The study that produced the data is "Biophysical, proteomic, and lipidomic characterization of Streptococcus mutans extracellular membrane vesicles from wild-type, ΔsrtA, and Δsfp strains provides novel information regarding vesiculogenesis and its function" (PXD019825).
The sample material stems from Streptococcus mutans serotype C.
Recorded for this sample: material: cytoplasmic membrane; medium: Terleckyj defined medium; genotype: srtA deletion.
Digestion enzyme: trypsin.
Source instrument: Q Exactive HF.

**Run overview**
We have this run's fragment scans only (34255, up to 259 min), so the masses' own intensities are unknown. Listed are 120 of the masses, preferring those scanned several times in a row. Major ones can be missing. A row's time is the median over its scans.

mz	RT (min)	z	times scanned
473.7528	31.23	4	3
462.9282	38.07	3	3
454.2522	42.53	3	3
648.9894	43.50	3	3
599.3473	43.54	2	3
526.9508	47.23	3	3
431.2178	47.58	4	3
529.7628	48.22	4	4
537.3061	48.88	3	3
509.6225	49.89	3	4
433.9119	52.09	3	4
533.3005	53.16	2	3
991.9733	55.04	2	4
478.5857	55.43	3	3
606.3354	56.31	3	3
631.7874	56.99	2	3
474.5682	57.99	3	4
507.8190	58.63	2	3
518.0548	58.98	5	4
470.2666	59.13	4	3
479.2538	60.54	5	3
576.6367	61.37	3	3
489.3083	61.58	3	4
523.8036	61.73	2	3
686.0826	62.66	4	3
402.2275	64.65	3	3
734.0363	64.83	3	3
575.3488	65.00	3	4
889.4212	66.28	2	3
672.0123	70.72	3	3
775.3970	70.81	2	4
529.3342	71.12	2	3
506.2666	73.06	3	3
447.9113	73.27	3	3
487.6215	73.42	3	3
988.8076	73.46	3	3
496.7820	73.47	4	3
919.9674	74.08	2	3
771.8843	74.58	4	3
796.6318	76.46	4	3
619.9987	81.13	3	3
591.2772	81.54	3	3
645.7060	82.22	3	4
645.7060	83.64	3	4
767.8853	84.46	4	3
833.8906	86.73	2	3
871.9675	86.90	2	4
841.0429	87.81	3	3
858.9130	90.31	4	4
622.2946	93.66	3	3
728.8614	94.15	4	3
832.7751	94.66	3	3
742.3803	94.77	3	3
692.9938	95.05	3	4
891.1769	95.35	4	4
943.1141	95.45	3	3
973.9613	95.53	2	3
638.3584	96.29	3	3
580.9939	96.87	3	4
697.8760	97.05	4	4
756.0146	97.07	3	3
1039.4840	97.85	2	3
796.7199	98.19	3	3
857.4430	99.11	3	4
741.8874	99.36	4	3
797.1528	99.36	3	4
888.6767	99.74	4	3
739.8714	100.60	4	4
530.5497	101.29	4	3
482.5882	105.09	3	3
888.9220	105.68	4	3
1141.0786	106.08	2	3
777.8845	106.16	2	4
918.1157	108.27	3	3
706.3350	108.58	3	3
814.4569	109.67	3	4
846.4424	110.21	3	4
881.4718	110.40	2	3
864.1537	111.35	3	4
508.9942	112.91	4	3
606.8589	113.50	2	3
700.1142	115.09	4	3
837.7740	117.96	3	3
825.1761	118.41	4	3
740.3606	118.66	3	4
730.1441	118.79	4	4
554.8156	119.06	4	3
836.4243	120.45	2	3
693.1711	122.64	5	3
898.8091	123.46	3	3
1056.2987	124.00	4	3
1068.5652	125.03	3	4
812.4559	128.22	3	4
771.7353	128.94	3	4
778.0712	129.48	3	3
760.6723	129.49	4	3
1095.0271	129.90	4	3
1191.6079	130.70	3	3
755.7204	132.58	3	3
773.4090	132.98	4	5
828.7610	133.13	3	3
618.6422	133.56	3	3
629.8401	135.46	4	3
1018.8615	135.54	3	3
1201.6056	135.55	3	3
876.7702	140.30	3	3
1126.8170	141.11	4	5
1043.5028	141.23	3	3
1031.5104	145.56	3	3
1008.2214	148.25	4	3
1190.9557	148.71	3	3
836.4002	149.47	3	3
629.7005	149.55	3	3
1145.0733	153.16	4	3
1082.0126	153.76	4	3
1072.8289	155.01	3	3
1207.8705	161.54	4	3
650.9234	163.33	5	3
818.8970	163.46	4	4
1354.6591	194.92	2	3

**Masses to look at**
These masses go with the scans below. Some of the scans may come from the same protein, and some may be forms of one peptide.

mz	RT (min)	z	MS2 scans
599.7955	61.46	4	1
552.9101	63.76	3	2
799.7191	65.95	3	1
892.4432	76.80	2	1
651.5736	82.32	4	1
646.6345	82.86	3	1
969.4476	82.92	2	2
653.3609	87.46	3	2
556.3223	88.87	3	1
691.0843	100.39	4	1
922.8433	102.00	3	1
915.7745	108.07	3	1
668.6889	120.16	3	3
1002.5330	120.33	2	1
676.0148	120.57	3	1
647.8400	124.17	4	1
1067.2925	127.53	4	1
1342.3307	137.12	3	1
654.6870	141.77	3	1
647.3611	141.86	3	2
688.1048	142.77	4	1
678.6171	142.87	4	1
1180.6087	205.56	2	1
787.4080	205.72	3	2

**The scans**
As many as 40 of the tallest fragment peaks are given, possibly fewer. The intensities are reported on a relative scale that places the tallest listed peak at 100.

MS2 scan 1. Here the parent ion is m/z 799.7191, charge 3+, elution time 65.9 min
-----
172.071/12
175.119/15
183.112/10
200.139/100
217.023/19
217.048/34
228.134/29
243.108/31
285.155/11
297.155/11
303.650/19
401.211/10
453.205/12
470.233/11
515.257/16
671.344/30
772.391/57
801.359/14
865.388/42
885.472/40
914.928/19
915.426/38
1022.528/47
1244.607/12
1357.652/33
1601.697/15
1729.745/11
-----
Best match: NIGNAVVGAN(+0.98)EDGYHLTGVNPER (confidence 95%)
Source protein: Proline--tRNA ligase (proS, Q8DSJ9)
Peak labels:
mz,ion
172.071,internal GN
175.119,y1
200.139,a2
228.134,b2
243.108,internal GNA
285.155,b3
401.211,y3
453.205,b5-NH3
470.233,b5
515.257,y4
671.344,y6
772.391,y7
801.359,y14++
865.388,y16++
885.472,y8
914.928,y17++
915.426,y17++ M+1
1022.528,y9
1357.652,y12
1601.697,y14
1729.745,y16

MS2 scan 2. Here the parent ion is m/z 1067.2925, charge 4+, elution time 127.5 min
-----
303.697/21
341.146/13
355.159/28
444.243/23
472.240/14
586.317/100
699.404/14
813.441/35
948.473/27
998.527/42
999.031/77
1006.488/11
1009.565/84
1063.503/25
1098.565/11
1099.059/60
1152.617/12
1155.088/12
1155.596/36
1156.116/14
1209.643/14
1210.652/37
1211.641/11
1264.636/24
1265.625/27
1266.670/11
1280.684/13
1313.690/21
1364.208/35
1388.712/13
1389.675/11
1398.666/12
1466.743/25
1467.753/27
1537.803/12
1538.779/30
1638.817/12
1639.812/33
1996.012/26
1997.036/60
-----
Best match: LKN(+0.98)YLGADFLEPANEEEAREIFSASFGSLGPVNLPENVK (confidence 40%) or LKNYLGADFLEPANEEEAREIFSASFGSLGPVNLPENVK at M+1 (confidence 10%)
Either deamidation, or the instrument picked a heavier isotope.
Source protein: Proline--tRNA ligase (proS, Q8DSJ9), if the peptide is right
Peak labels for the first candidate:
mz,ion
341.146,internal PEN
472.240,y4-NH3
586.317,y5
699.404,y6
813.441,y7
1006.488,b9-NH3
1009.565,y9
1265.625,b11
1389.675,b25-H2O++
1398.666,b25++

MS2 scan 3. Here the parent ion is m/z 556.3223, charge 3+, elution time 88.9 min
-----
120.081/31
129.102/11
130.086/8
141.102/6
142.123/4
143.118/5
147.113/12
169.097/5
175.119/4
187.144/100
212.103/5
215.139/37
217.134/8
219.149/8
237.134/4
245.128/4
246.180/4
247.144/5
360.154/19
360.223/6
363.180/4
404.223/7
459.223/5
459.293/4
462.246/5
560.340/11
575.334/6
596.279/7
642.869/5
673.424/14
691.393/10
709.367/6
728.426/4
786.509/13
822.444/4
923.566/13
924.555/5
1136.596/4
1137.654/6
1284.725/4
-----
Best match: TLAPFDVHLITVNVK (confidence 99%)
Source protein: Proline--tRNA ligase (proS, Q8DSJ9)
Peak labels:
mz,ion
120.081,immonium F
129.102,y1-H2O
130.086,y1-NH3
141.102,internal AP-CO
147.113,y1
169.097,internal AP
187.144,a2
215.139,b2
217.134,internal PF-CO
237.134,internal VH
245.128,internal PF
246.180,y2
360.154,internal PFD
360.223,y3
459.223,internal PFDV
459.293,y4
560.340,y5
596.279,internal PFDVH
642.869,y11++
673.424,y6
691.393,y12++
709.367,internal PFDVHL
786.509,y7
923.566,y8
1137.654,y10
1284.725,y11

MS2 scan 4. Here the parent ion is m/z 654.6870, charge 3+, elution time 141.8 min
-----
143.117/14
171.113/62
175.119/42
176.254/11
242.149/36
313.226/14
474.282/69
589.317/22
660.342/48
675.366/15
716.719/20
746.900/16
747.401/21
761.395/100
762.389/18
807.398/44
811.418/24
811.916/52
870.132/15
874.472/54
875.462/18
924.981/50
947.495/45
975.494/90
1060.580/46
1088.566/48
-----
Best match: IGAVEMLAPALLTADLWR with a sodium ion in place of a proton (+21.982 Da); the site is not settled (confidence 90%)
Source protein: Proline--tRNA ligase (proS, Q8DSJ9)
Peak labels:
mz,ion
143.117,a2
171.113,b2
175.119,y1
242.149,b3
474.282,y3
589.317,y4
660.342,y5
761.395,y6
807.398,b8
811.418,y14++
874.472,y7
924.981,y17++
947.495,a10
975.494,b10
1060.580,a11
1088.566,b11

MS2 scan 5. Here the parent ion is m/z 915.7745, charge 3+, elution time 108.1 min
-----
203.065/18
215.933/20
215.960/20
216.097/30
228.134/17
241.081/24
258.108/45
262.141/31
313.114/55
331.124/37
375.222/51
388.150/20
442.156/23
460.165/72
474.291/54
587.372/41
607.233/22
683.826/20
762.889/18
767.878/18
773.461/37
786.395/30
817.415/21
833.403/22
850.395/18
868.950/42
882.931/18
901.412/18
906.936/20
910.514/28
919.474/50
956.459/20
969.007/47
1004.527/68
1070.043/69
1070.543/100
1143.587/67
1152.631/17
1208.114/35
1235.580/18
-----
Best match: DSQEFMAVTPDRTDLEHWLVLDK (confidence 99%)
Source protein: Proline--tRNA ligase (proS, Q8DSJ9)
Peak labels:
mz,ion
203.065,b2
216.097,internal SQ
258.108,internal QE
262.141,y2
313.114,b3-H2O
331.124,b3
375.222,y3
442.156,b4-H2O
460.165,b4
474.291,y4
587.372,y5
607.233,b5
773.461,y6
868.950,y14++
910.514,y7
919.474,y15++
969.007,y16++
1004.527,y17++
1070.043,y18++
1070.543,y18++ M+1
1143.587,y19++
1152.631,y9
1208.114,y20++

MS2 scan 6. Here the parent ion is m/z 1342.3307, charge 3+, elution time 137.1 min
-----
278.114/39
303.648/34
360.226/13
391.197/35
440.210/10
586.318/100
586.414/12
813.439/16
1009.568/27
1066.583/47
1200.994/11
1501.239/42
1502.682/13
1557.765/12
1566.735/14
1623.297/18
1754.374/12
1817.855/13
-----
Best match: NYLGADFLEPANEEEAREIFSASFGSLGPVNLPENVK at M+1 (confidence 60%)
Source protein: Proline--tRNA ligase (proS, Q8DSJ9), if the peptide is right
Peak labels:
mz,ion
278.114,b2
360.226,y3
391.197,b3
440.210,internal PENV
586.318,y5
813.439,y7
1009.568,y9
1066.583,y10
1501.239,y28++

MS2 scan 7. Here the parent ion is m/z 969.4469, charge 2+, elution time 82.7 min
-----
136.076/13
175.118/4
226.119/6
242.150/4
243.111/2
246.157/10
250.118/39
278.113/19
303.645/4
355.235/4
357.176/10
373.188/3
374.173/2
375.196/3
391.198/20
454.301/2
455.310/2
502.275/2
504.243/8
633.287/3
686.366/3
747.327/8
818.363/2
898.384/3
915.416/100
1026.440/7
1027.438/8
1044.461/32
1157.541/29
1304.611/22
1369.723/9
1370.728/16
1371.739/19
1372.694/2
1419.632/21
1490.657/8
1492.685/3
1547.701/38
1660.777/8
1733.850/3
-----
Best match: NYLGADFLEPANEEEAR (confidence 99%)
Source protein: Proline--tRNA ligase (proS, Q8DSJ9)
Peak labels:
mz,ion
136.076,immonium Y
175.118,y1
246.157,y2
250.118,a2
278.113,b2
357.176,internal LGAD
373.188,b3-H2O
374.173,b3-NH3
375.196,y3
391.198,b3
504.243,y4
633.287,y5
747.327,y6
818.363,y7
898.384,y8-NH3
915.416,y8
1026.440,y9-H2O
1027.438,y9-NH3
1044.461,y9
1157.541,y10
1304.611,y11
1419.632,y12
1490.657,y13
1547.701,y14
1660.777,y15
Probable co-eluting peptide: AIGLVIPELNGKLDGAAQR, charge 2, m/z 968.05; its peaks: b3 242.150, b4 355.235, b5 454.301, y5 502.275

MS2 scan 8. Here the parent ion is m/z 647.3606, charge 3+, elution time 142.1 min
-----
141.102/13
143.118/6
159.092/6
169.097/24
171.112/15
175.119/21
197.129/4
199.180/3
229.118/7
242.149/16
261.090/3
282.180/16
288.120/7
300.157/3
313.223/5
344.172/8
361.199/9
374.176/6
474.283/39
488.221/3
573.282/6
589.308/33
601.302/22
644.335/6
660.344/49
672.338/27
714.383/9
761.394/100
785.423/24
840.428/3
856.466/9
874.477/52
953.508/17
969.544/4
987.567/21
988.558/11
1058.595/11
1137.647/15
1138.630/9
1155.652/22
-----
Relative to scan 4, this peptide measures about 21.98 Da lighter. Recurring here: scan 4's b2, b3, y1, y3, y4, y5, y6 and y7. Shifted by that mass: that scan's b8 to 785.423, b10 to 953.508.
Best match: IGAVEMLAPALLTADLWR (confidence 99%)
Source protein: Proline--tRNA ligase (proS, Q8DSJ9)
Peak labels:
mz,ion
141.102,internal AP-CO
143.118,a2
159.092,immonium W
169.097,internal AP
171.112,b2
175.119,y1
229.118,internal VE
242.149,b3
261.090,internal EM
282.180,internal LAP
288.120,internal TAD
300.157,internal AVE
344.172,y2-NH3
361.199,y2
374.176,internal EML
474.283,y3
589.308,y4
601.302,b6
660.344,y5
714.383,b7
761.394,y6
785.423,b8
856.466,y7-H2O
874.477,y7
953.508,b10
969.544,y8-H2O
987.567,y8
1058.595,y9
1137.647,y10-H2O
1138.630,y10-NH3
1155.652,y10

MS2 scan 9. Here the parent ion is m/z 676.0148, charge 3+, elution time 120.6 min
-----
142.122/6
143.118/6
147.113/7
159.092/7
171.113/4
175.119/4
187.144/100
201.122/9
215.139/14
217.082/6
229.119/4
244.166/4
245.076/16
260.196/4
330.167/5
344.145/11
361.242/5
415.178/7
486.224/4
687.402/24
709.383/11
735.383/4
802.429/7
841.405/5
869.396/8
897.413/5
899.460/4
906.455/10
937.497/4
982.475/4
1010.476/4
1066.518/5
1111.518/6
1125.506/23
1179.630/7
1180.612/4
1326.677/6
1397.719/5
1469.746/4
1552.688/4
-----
Best match: TIDEVAAFLEIDPTQTIK plus a sodium ion in place of a proton (+21.982 Da), site not determined (confidence 90%)
Source protein: Proline--tRNA ligase (proS, Q8DSJ9)
Peak labels:
mz,ion
143.118,internal VA-CO
147.113,y1
171.113,internal VA
187.144,a2
201.122,internal ID-CO
215.139,b2
217.082,internal DE-CO
229.119,internal ID
245.076,internal DE
260.196,y2
330.167,b3
344.145,internal DEV
361.242,y3
415.178,internal DEVA
687.402,y6
802.429,y7
906.455,y16++
1066.518,y9
1111.518,b10
1179.630,y10
1326.677,y11
1397.719,y12

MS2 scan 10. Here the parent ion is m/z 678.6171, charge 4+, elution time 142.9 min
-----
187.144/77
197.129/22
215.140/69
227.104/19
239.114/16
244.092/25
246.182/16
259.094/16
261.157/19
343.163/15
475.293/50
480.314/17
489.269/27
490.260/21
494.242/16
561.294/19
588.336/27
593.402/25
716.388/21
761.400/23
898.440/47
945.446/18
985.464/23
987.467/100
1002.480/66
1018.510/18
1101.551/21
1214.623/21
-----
Best match: TLLFIADDEPVVALLVGNDQVNEVK (confidence 90%)
Source protein: Proline--tRNA ligase (proS, Q8DSJ9)
Peak labels:
mz,ion
187.144,a2
197.129,b2-H2O
215.140,b2
227.104,internal EP
244.092,internal DQ
246.182,y2
343.163,internal DQV
475.293,b4
489.269,y4
588.336,y5
593.402,internal PVVALL
716.388,y6
945.446,y8
985.464,y9-NH3
1002.480,y9
1018.510,b9
1101.551,y10
1214.623,b11

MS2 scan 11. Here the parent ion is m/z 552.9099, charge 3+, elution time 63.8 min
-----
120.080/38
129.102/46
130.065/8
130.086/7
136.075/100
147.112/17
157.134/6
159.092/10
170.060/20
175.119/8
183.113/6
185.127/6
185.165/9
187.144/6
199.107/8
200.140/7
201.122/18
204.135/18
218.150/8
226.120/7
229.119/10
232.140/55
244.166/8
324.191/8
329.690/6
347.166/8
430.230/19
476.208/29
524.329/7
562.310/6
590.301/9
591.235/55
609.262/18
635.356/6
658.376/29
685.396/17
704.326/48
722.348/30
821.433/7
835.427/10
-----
Best match: YSESMGANILDEN(+0.98)GR (confidence 90%)
Source protein: Proline--tRNA ligase (proS, Q8DSJ9)
Peak labels:
mz,ion
136.075,immonium Y
175.119,y1
201.122,internal LD-CO
229.119,internal LD
232.140,y2
347.166,y3
476.208,y4
591.235,y5

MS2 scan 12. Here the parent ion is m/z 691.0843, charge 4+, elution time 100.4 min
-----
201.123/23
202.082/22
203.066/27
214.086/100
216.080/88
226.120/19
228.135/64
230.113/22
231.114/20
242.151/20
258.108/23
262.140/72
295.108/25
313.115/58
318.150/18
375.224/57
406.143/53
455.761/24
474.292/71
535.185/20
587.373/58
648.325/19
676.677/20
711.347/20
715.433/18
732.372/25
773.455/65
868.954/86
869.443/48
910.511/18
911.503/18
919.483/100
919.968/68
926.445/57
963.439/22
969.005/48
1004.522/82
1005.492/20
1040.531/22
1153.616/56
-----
Compared with scan 5, the neutral mass is about 16.01 Da heavier. Recurring here: scan 5's y4, y5, y6, y7, y14++, y15++, y16++ and y17++.
Best match: DSQEFM(+15.99)AVTPDRTDLEHWLVLDK (confidence 99%)
Source protein: Proline--tRNA ligase (proS, Q8DSJ9)
Peak labels:
mz,ion
201.123,internal VT
203.066,b2
230.113,internal QE-CO
258.108,internal QE
262.140,y2
295.108,internal FM(+15.99)
313.115,b3-H2O
318.150,internal M(+15.99)AV
375.224,y3
455.761,y7++
474.292,y4
587.373,y5
773.455,y6
868.954,y14++
910.511,y7
919.483,y15++
969.005,y16++
1004.522,y17++

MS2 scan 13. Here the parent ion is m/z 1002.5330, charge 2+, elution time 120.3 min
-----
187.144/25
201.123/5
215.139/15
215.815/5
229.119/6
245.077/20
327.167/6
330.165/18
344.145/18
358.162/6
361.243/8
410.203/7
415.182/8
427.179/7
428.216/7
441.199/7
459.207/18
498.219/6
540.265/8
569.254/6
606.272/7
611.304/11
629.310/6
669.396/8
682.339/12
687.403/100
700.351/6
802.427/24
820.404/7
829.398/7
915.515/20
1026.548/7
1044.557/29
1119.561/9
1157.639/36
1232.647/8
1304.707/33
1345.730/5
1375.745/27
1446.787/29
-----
Compared with scan 9, this peptide measures about 21.97 Da lighter. The peaks in common include scan 9's b2, b3, y3, y6 and y7. Moved by the same mass: that scan's y9 to 1044.557, y10 to 1157.639, y11 to 1304.707, y12 to 1375.745.
Best match: TIDEVAAFLEIDPTQTIK (confidence 99%)
Source protein: Proline--tRNA ligase (proS, Q8DSJ9)
Peak labels:
mz,ion
187.144,a2
201.123,internal ID-CO
215.139,b2
229.119,internal ID
245.077,internal DE
327.167,internal PTQ
330.165,b3
344.145,internal DEV
358.162,internal IDE
361.243,y3
415.182,internal DEVA
428.216,internal PTQT
441.199,b4-H2O
459.207,b4
540.265,b5-H2O
611.304,b6-H2O
629.310,b6
669.396,y6-H2O
682.339,b7-H2O
687.403,y6
700.351,b7
802.427,y7
915.515,y8
1026.548,y9-H2O
1044.557,y9
1157.639,y10
1304.707,y11
1375.745,y12
1446.787,y13

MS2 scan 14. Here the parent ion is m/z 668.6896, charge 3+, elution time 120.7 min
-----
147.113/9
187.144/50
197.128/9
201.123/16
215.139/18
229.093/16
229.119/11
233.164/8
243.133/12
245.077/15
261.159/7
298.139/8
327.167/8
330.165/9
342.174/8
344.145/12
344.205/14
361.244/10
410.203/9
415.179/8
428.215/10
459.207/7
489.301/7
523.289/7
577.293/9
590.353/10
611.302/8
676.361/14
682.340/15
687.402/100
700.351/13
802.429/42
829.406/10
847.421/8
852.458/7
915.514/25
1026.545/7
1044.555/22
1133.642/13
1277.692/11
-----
The same neutral mass as scan 13, in a different charge state and at about the same time. The peaks in common include scan 13's b3, b4, b7, y3, y6, y7, y8 and y9.
Best match: TIDEVAAFLEIDPTQTIK (confidence 99%)
Source protein: Proline--tRNA ligase (proS, Q8DSJ9)
Peak labels:
mz,ion
147.113,y1
187.144,a2
197.128,b2-H2O
201.123,internal ID-CO
215.139,b2
229.119,internal ID
233.164,internal FL-CO
243.133,internal LE
245.077,internal DE
261.159,internal FL
327.167,internal PTQ
330.165,b3
344.145,internal DEV
344.205,y6++
361.244,y3
415.179,internal DEVA
428.215,internal PTQT
459.207,b4
489.301,y4
590.353,y5
611.302,b6-H2O
682.340,b7-H2O
687.402,y6
700.351,b7
802.429,y7
829.406,b8-H2O
847.421,b8
915.514,y8
1026.545,y9-H2O
1044.555,y9
Probable co-eluting peptide: NNIPSNNLVDTVIGSPALFLEGMKK, charge 4, m/z 668.61; its peaks: b2 229.093, b3 342.174, y7 852.458, y10 1133.642, y12 1277.692

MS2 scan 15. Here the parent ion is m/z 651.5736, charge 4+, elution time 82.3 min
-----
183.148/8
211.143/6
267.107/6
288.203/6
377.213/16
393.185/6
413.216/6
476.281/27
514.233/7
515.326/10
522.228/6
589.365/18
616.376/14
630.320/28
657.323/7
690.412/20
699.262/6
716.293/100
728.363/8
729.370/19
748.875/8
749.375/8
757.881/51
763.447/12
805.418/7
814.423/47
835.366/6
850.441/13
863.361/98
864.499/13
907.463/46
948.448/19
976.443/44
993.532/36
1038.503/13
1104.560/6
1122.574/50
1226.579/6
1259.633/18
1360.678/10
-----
Best match: NRDQSDFILGPTHEETFTNLIR (confidence 99%)
Source protein: Proline--tRNA ligase (proS, Q8DSJ9)
Peak labels:
mz,ion
267.107,internal HE
288.203,y2
393.185,internal GPTH
514.233,b4
515.326,y4
616.376,y5
630.320,y10++
699.262,b6-NH3
716.293,b6
729.370,y12++
748.875,y13-H2O++
749.375,y13-H2O++ M+1
757.881,y13++
763.447,y6
805.418,y14-H2O++
814.423,y14++
835.366,a7
863.361,b7
948.448,a8
976.443,b8
993.532,y8
1104.560,y9-H2O
1122.574,y9
1226.579,b11-NH3
1259.633,y10
1360.678,y11
Probable co-eluting peptide: VTDPIMASTMGC(+57.02)TLVTTR, charge 3, m/z 651.99; its peaks: y3 377.213, y4 476.281, y5 589.365, b6 657.323, y6 690.412, b7 728.363, y7 850.441, y8 907.463, y9 1038.503

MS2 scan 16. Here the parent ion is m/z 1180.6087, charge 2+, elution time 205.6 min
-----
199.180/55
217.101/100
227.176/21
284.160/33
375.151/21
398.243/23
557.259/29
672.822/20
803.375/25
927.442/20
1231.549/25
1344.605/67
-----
Best match: STGDTIEVNAENLLETLSILID (confidence 60%)
Source protein: Proline--tRNA ligase (proS, Q8DSJ9), if the peptide is right
Peak labels:
mz,ion
375.151,internal TGDT
557.259,b6-H2O
803.375,b8
1231.549,b12
1344.605,b13

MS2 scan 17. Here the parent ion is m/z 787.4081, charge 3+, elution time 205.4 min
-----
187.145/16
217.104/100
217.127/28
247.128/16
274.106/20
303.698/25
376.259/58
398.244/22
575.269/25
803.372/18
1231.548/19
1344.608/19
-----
Best match: STGDTIEVNAENLLETLSILID (confidence 60%)
Source protein: Proline--tRNA ligase (proS, Q8DSJ9), if the peptide is right
Peak labels:
mz,ion
247.128,y2
575.269,b6
803.372,b8
1231.548,b12
1344.608,b13

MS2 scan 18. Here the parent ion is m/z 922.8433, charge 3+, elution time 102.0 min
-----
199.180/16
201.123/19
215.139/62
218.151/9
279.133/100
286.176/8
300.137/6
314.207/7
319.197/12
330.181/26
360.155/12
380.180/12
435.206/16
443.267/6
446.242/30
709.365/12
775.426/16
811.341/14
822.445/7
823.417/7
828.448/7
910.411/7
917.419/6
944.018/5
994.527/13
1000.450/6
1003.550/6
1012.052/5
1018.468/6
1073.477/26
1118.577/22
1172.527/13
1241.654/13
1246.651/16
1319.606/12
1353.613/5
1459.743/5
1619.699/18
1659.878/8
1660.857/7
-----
Against scan 3, the neutral mass is about 1099.56 Da heavier. The peaks in common include that scan's b2. Shifted by that mass: that scan's y1 to 1246.651 (y11 here), y5 to 1659.878 (y15 here).
Best match: TLAPFDVHLITVNVKDEVSQQLTAK (confidence 90%)
Source protein: Proline--tRNA ligase (proS, Q8DSJ9)
Peak labels:
mz,ion
201.123,y2-NH3
215.139,b2
218.151,y2
286.176,b3
314.207,internal ITV
319.197,y3
360.155,internal PFD
709.365,internal PFDVHL
775.426,y7
994.527,b9
1003.550,y9
1012.052,y18++
1118.577,y10
1246.651,y11
1659.878,y15
Probable co-eluting peptide: IIGNEFVYVFDDEASK, charge 2, m/z 923.45; its peaks: y7 811.341, y8 910.411, y9 1073.477, y11 1319.606

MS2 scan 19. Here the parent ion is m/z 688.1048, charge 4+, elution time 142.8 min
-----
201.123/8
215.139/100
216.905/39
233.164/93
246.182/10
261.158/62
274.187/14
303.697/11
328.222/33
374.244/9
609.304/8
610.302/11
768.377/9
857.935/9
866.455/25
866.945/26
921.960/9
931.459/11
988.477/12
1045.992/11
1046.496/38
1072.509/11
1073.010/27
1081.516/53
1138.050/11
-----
Best match: TLLFIADDEPVVALLVGNDQVNEVK + a calcium ion in place of two protons (+37.947 Da) (site open) (confidence 40%)
Source protein: Proline--tRNA ligase (proS, Q8DSJ9), if the peptide is right
Peak labels:
mz,ion
215.139,b2
233.164,internal LF-CO
246.182,y2
261.158,internal LF
328.222,b3
374.244,internal LLF
768.377,y14++
857.935,y16-NH3++
866.455,y16++
921.960,y17-H2O++
988.477,y18++
1045.992,y19++
1072.509,y20-H2O++
1073.010,y20-NH3++
1081.516,y20++
1138.050,y21++

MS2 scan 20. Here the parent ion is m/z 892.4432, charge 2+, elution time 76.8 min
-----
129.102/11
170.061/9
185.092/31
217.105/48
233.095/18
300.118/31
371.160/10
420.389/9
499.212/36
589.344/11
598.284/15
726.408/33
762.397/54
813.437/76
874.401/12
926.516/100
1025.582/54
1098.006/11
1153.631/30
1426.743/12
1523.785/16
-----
Best match: EMPSDAQVISHALMVR (confidence 99%)
Source protein: Proline--tRNA ligase (proS, Q8DSJ9)
Peak labels:
mz,ion
185.092,internal PS
233.095,a2
300.118,internal PSD
499.212,internal PSDAQ
589.344,y5
726.408,y6
762.397,y14++
813.437,y7
926.516,y8
1025.582,y9
1153.631,y10
1426.743,y13
1523.785,y14

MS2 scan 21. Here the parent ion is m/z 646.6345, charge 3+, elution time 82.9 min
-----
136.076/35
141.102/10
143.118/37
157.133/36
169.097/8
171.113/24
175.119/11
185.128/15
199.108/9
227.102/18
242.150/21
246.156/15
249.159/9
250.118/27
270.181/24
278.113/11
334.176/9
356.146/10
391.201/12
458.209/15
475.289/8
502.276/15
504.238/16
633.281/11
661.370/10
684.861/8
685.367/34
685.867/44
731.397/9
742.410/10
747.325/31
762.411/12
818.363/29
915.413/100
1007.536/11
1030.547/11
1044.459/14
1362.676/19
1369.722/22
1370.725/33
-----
The same neutral mass as scan 7, at another charge and at about the same time. Recurring here: that scan's y1, y2, y4, y5, y6, y7, y8 and y9.
Best match: NYLGADFLEPANEEEAR (confidence 99%)
Source protein: Proline--tRNA ligase (proS, Q8DSJ9)
Peak labels:
mz,ion
136.076,immonium Y
141.102,internal PA-CO
143.118,internal LG-CO
169.097,internal PA
171.113,internal LG
175.119,y1
199.108,internal EP-CO
227.102,internal EP
242.150,internal LGA
246.156,y2
250.118,a2
278.113,b2
334.176,internal YLG
391.201,b3
458.209,y8++
504.238,y4
633.281,y5
747.325,y6
818.363,y7
915.413,y8
1044.459,y9

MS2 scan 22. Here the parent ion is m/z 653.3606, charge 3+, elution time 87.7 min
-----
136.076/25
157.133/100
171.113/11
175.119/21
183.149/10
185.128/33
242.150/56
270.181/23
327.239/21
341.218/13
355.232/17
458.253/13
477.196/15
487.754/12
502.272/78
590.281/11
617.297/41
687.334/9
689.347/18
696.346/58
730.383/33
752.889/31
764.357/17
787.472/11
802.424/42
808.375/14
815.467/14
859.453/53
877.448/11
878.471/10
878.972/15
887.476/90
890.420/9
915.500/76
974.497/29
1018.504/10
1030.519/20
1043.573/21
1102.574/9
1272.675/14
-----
Best match: IGAVEM(+15.99)LAPTLLTADLWK (confidence 90%)
Source protein: a variant or close relative of Proline--tRNA ligase (proS, Q8DSJ9)
Peak labels:
mz,ion
171.113,b2
242.150,b3
341.218,b4
617.297,b6
730.383,b7
1043.573,y9-NH3

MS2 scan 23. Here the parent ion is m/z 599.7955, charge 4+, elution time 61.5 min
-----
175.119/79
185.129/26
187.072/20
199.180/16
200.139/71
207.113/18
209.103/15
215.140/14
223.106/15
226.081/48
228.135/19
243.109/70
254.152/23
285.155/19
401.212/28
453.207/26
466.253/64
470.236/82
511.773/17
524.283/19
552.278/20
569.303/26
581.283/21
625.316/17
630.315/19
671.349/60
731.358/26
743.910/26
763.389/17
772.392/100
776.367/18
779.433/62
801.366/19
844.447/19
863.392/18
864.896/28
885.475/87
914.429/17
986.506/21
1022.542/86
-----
Against scan 1, this peptide measures about 0.98 Da lighter. Shared peaks include scan 1's b3, b5, y1, y3, y6, y7, y8 and y9. Moved by the same mass, divided by the ion's charge: scan 1's y16++ to 864.896, y17++ to 914.429.
Best match: NIGNAVVGANEDGYHLTGVNPER (confidence 99%)
Source protein: Proline--tRNA ligase (proS, Q8DSJ9)
Peak labels:
mz,ion
175.119,y1
200.139,a2
215.140,internal LT
228.135,b2
243.109,internal GNA
285.155,b3
401.212,y3
453.207,b5-NH3
470.236,b5
511.773,y9++
552.278,b6-NH3
569.303,b6
671.349,y6
772.392,y7
864.896,y16++
885.475,y8
914.429,y17++
1022.542,y9

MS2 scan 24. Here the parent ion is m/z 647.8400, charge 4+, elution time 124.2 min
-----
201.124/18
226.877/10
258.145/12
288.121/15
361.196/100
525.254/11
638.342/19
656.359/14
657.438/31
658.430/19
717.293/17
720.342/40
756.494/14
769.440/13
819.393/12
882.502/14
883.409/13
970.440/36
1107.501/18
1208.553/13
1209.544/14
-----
Best match: EEFDKIGAVEMLAPALLTADLWR (confidence 60%)
Source protein: Proline--tRNA ligase (proS, Q8DSJ9), if the peptide is right
Peak labels:
mz,ion
288.121,internal TAD
361.196,y2
819.393,b7
Probable co-eluting peptide: EKLGDLLLASEVITHSYPFDWR, charge 4, m/z 648.09; its peaks: b2 258.145, b6 656.359, y5 720.342, y6 883.409, y7 970.440, y8 1107.501, y9 1208.553

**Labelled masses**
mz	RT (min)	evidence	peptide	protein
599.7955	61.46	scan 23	NIGNAVVGANEDGYHLTGVNPER	proS
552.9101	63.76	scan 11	YSESMGANILDEN(+0.98)GR	proS
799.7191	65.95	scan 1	NIGNAVVGAN(+0.98)EDGYHLTGVNPER	proS
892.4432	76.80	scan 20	EMPSDAQVISHALMVR	proS
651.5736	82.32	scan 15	NRDQSDFILGPTHEETFTNLIR	proS
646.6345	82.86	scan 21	NYLGADFLEPANEEEAR	proS
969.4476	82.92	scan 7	NYLGADFLEPANEEEAR	proS
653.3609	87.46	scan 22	IGAVEM(+15.99)LAPTLLTADLWK	a variant or close relative of proS
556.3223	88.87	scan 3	TLAPFDVHLITVNVK	proS
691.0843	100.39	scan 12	DSQEFM(+15.99)AVTPDRTDLEHWLVLDK	proS
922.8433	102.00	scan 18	TLAPFDVHLITVNVKDEVSQQLTAK	proS
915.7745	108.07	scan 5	DSQEFMAVTPDRTDLEHWLVLDK	proS
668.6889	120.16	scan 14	TIDEVAAFLEIDPTQTIK	proS
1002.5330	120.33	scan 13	TIDEVAAFLEIDPTQTIK	proS
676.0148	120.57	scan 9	TIDEVAAFLEIDPTQTIK with a sodium ion in place of a proton (+21.982 Da) (unlocalised)	proS
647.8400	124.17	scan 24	EEFDKIGAVEMLAPALLTADLWR (uncertain)	proS, if the peptide is right
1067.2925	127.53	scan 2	LKN(+0.98)YLGADFLEPANEEEAREIFSASFGSLGPVNLPENVK (only a guess)	proS, if the peptide is right
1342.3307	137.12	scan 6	NYLGADFLEPANEEEAREIFSASFGSLGPVNLPENVK at M+1 (uncertain)	proS, if the peptide is right
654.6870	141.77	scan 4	IGAVEMLAPALLTADLWR and a sodium ion in place of a proton (+21.982 Da), position not fixed by the fragments	proS
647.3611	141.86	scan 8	IGAVEMLAPALLTADLWR	proS
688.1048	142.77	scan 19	TLLFIADDEPVVALLVGNDQVNEVK with a calcium ion in place of two protons (+37.947 Da) (unlocalised) (only a guess)	proS, if the peptide is right
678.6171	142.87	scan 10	TLLFIADDEPVVALLVGNDQVNEVK	proS
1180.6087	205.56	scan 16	STGDTIEVNAENLLETLSILID (uncertain)	proS, if the peptide is right
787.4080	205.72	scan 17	STGDTIEVNAENLLETLSILID (uncertain)	proS, if the peptide is right

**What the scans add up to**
- Scans 1, 3, 4, 5, 7, 8, 9, 10, 11, 12, 13, 14, 15, 18, 20, 21, 22 and 23: 12 peptides of Proline--tRNA ligase (proS, Q8DSJ9) or of its close relatives. Scans 2, 6, 16, 17, 19 and 24 may belong here too.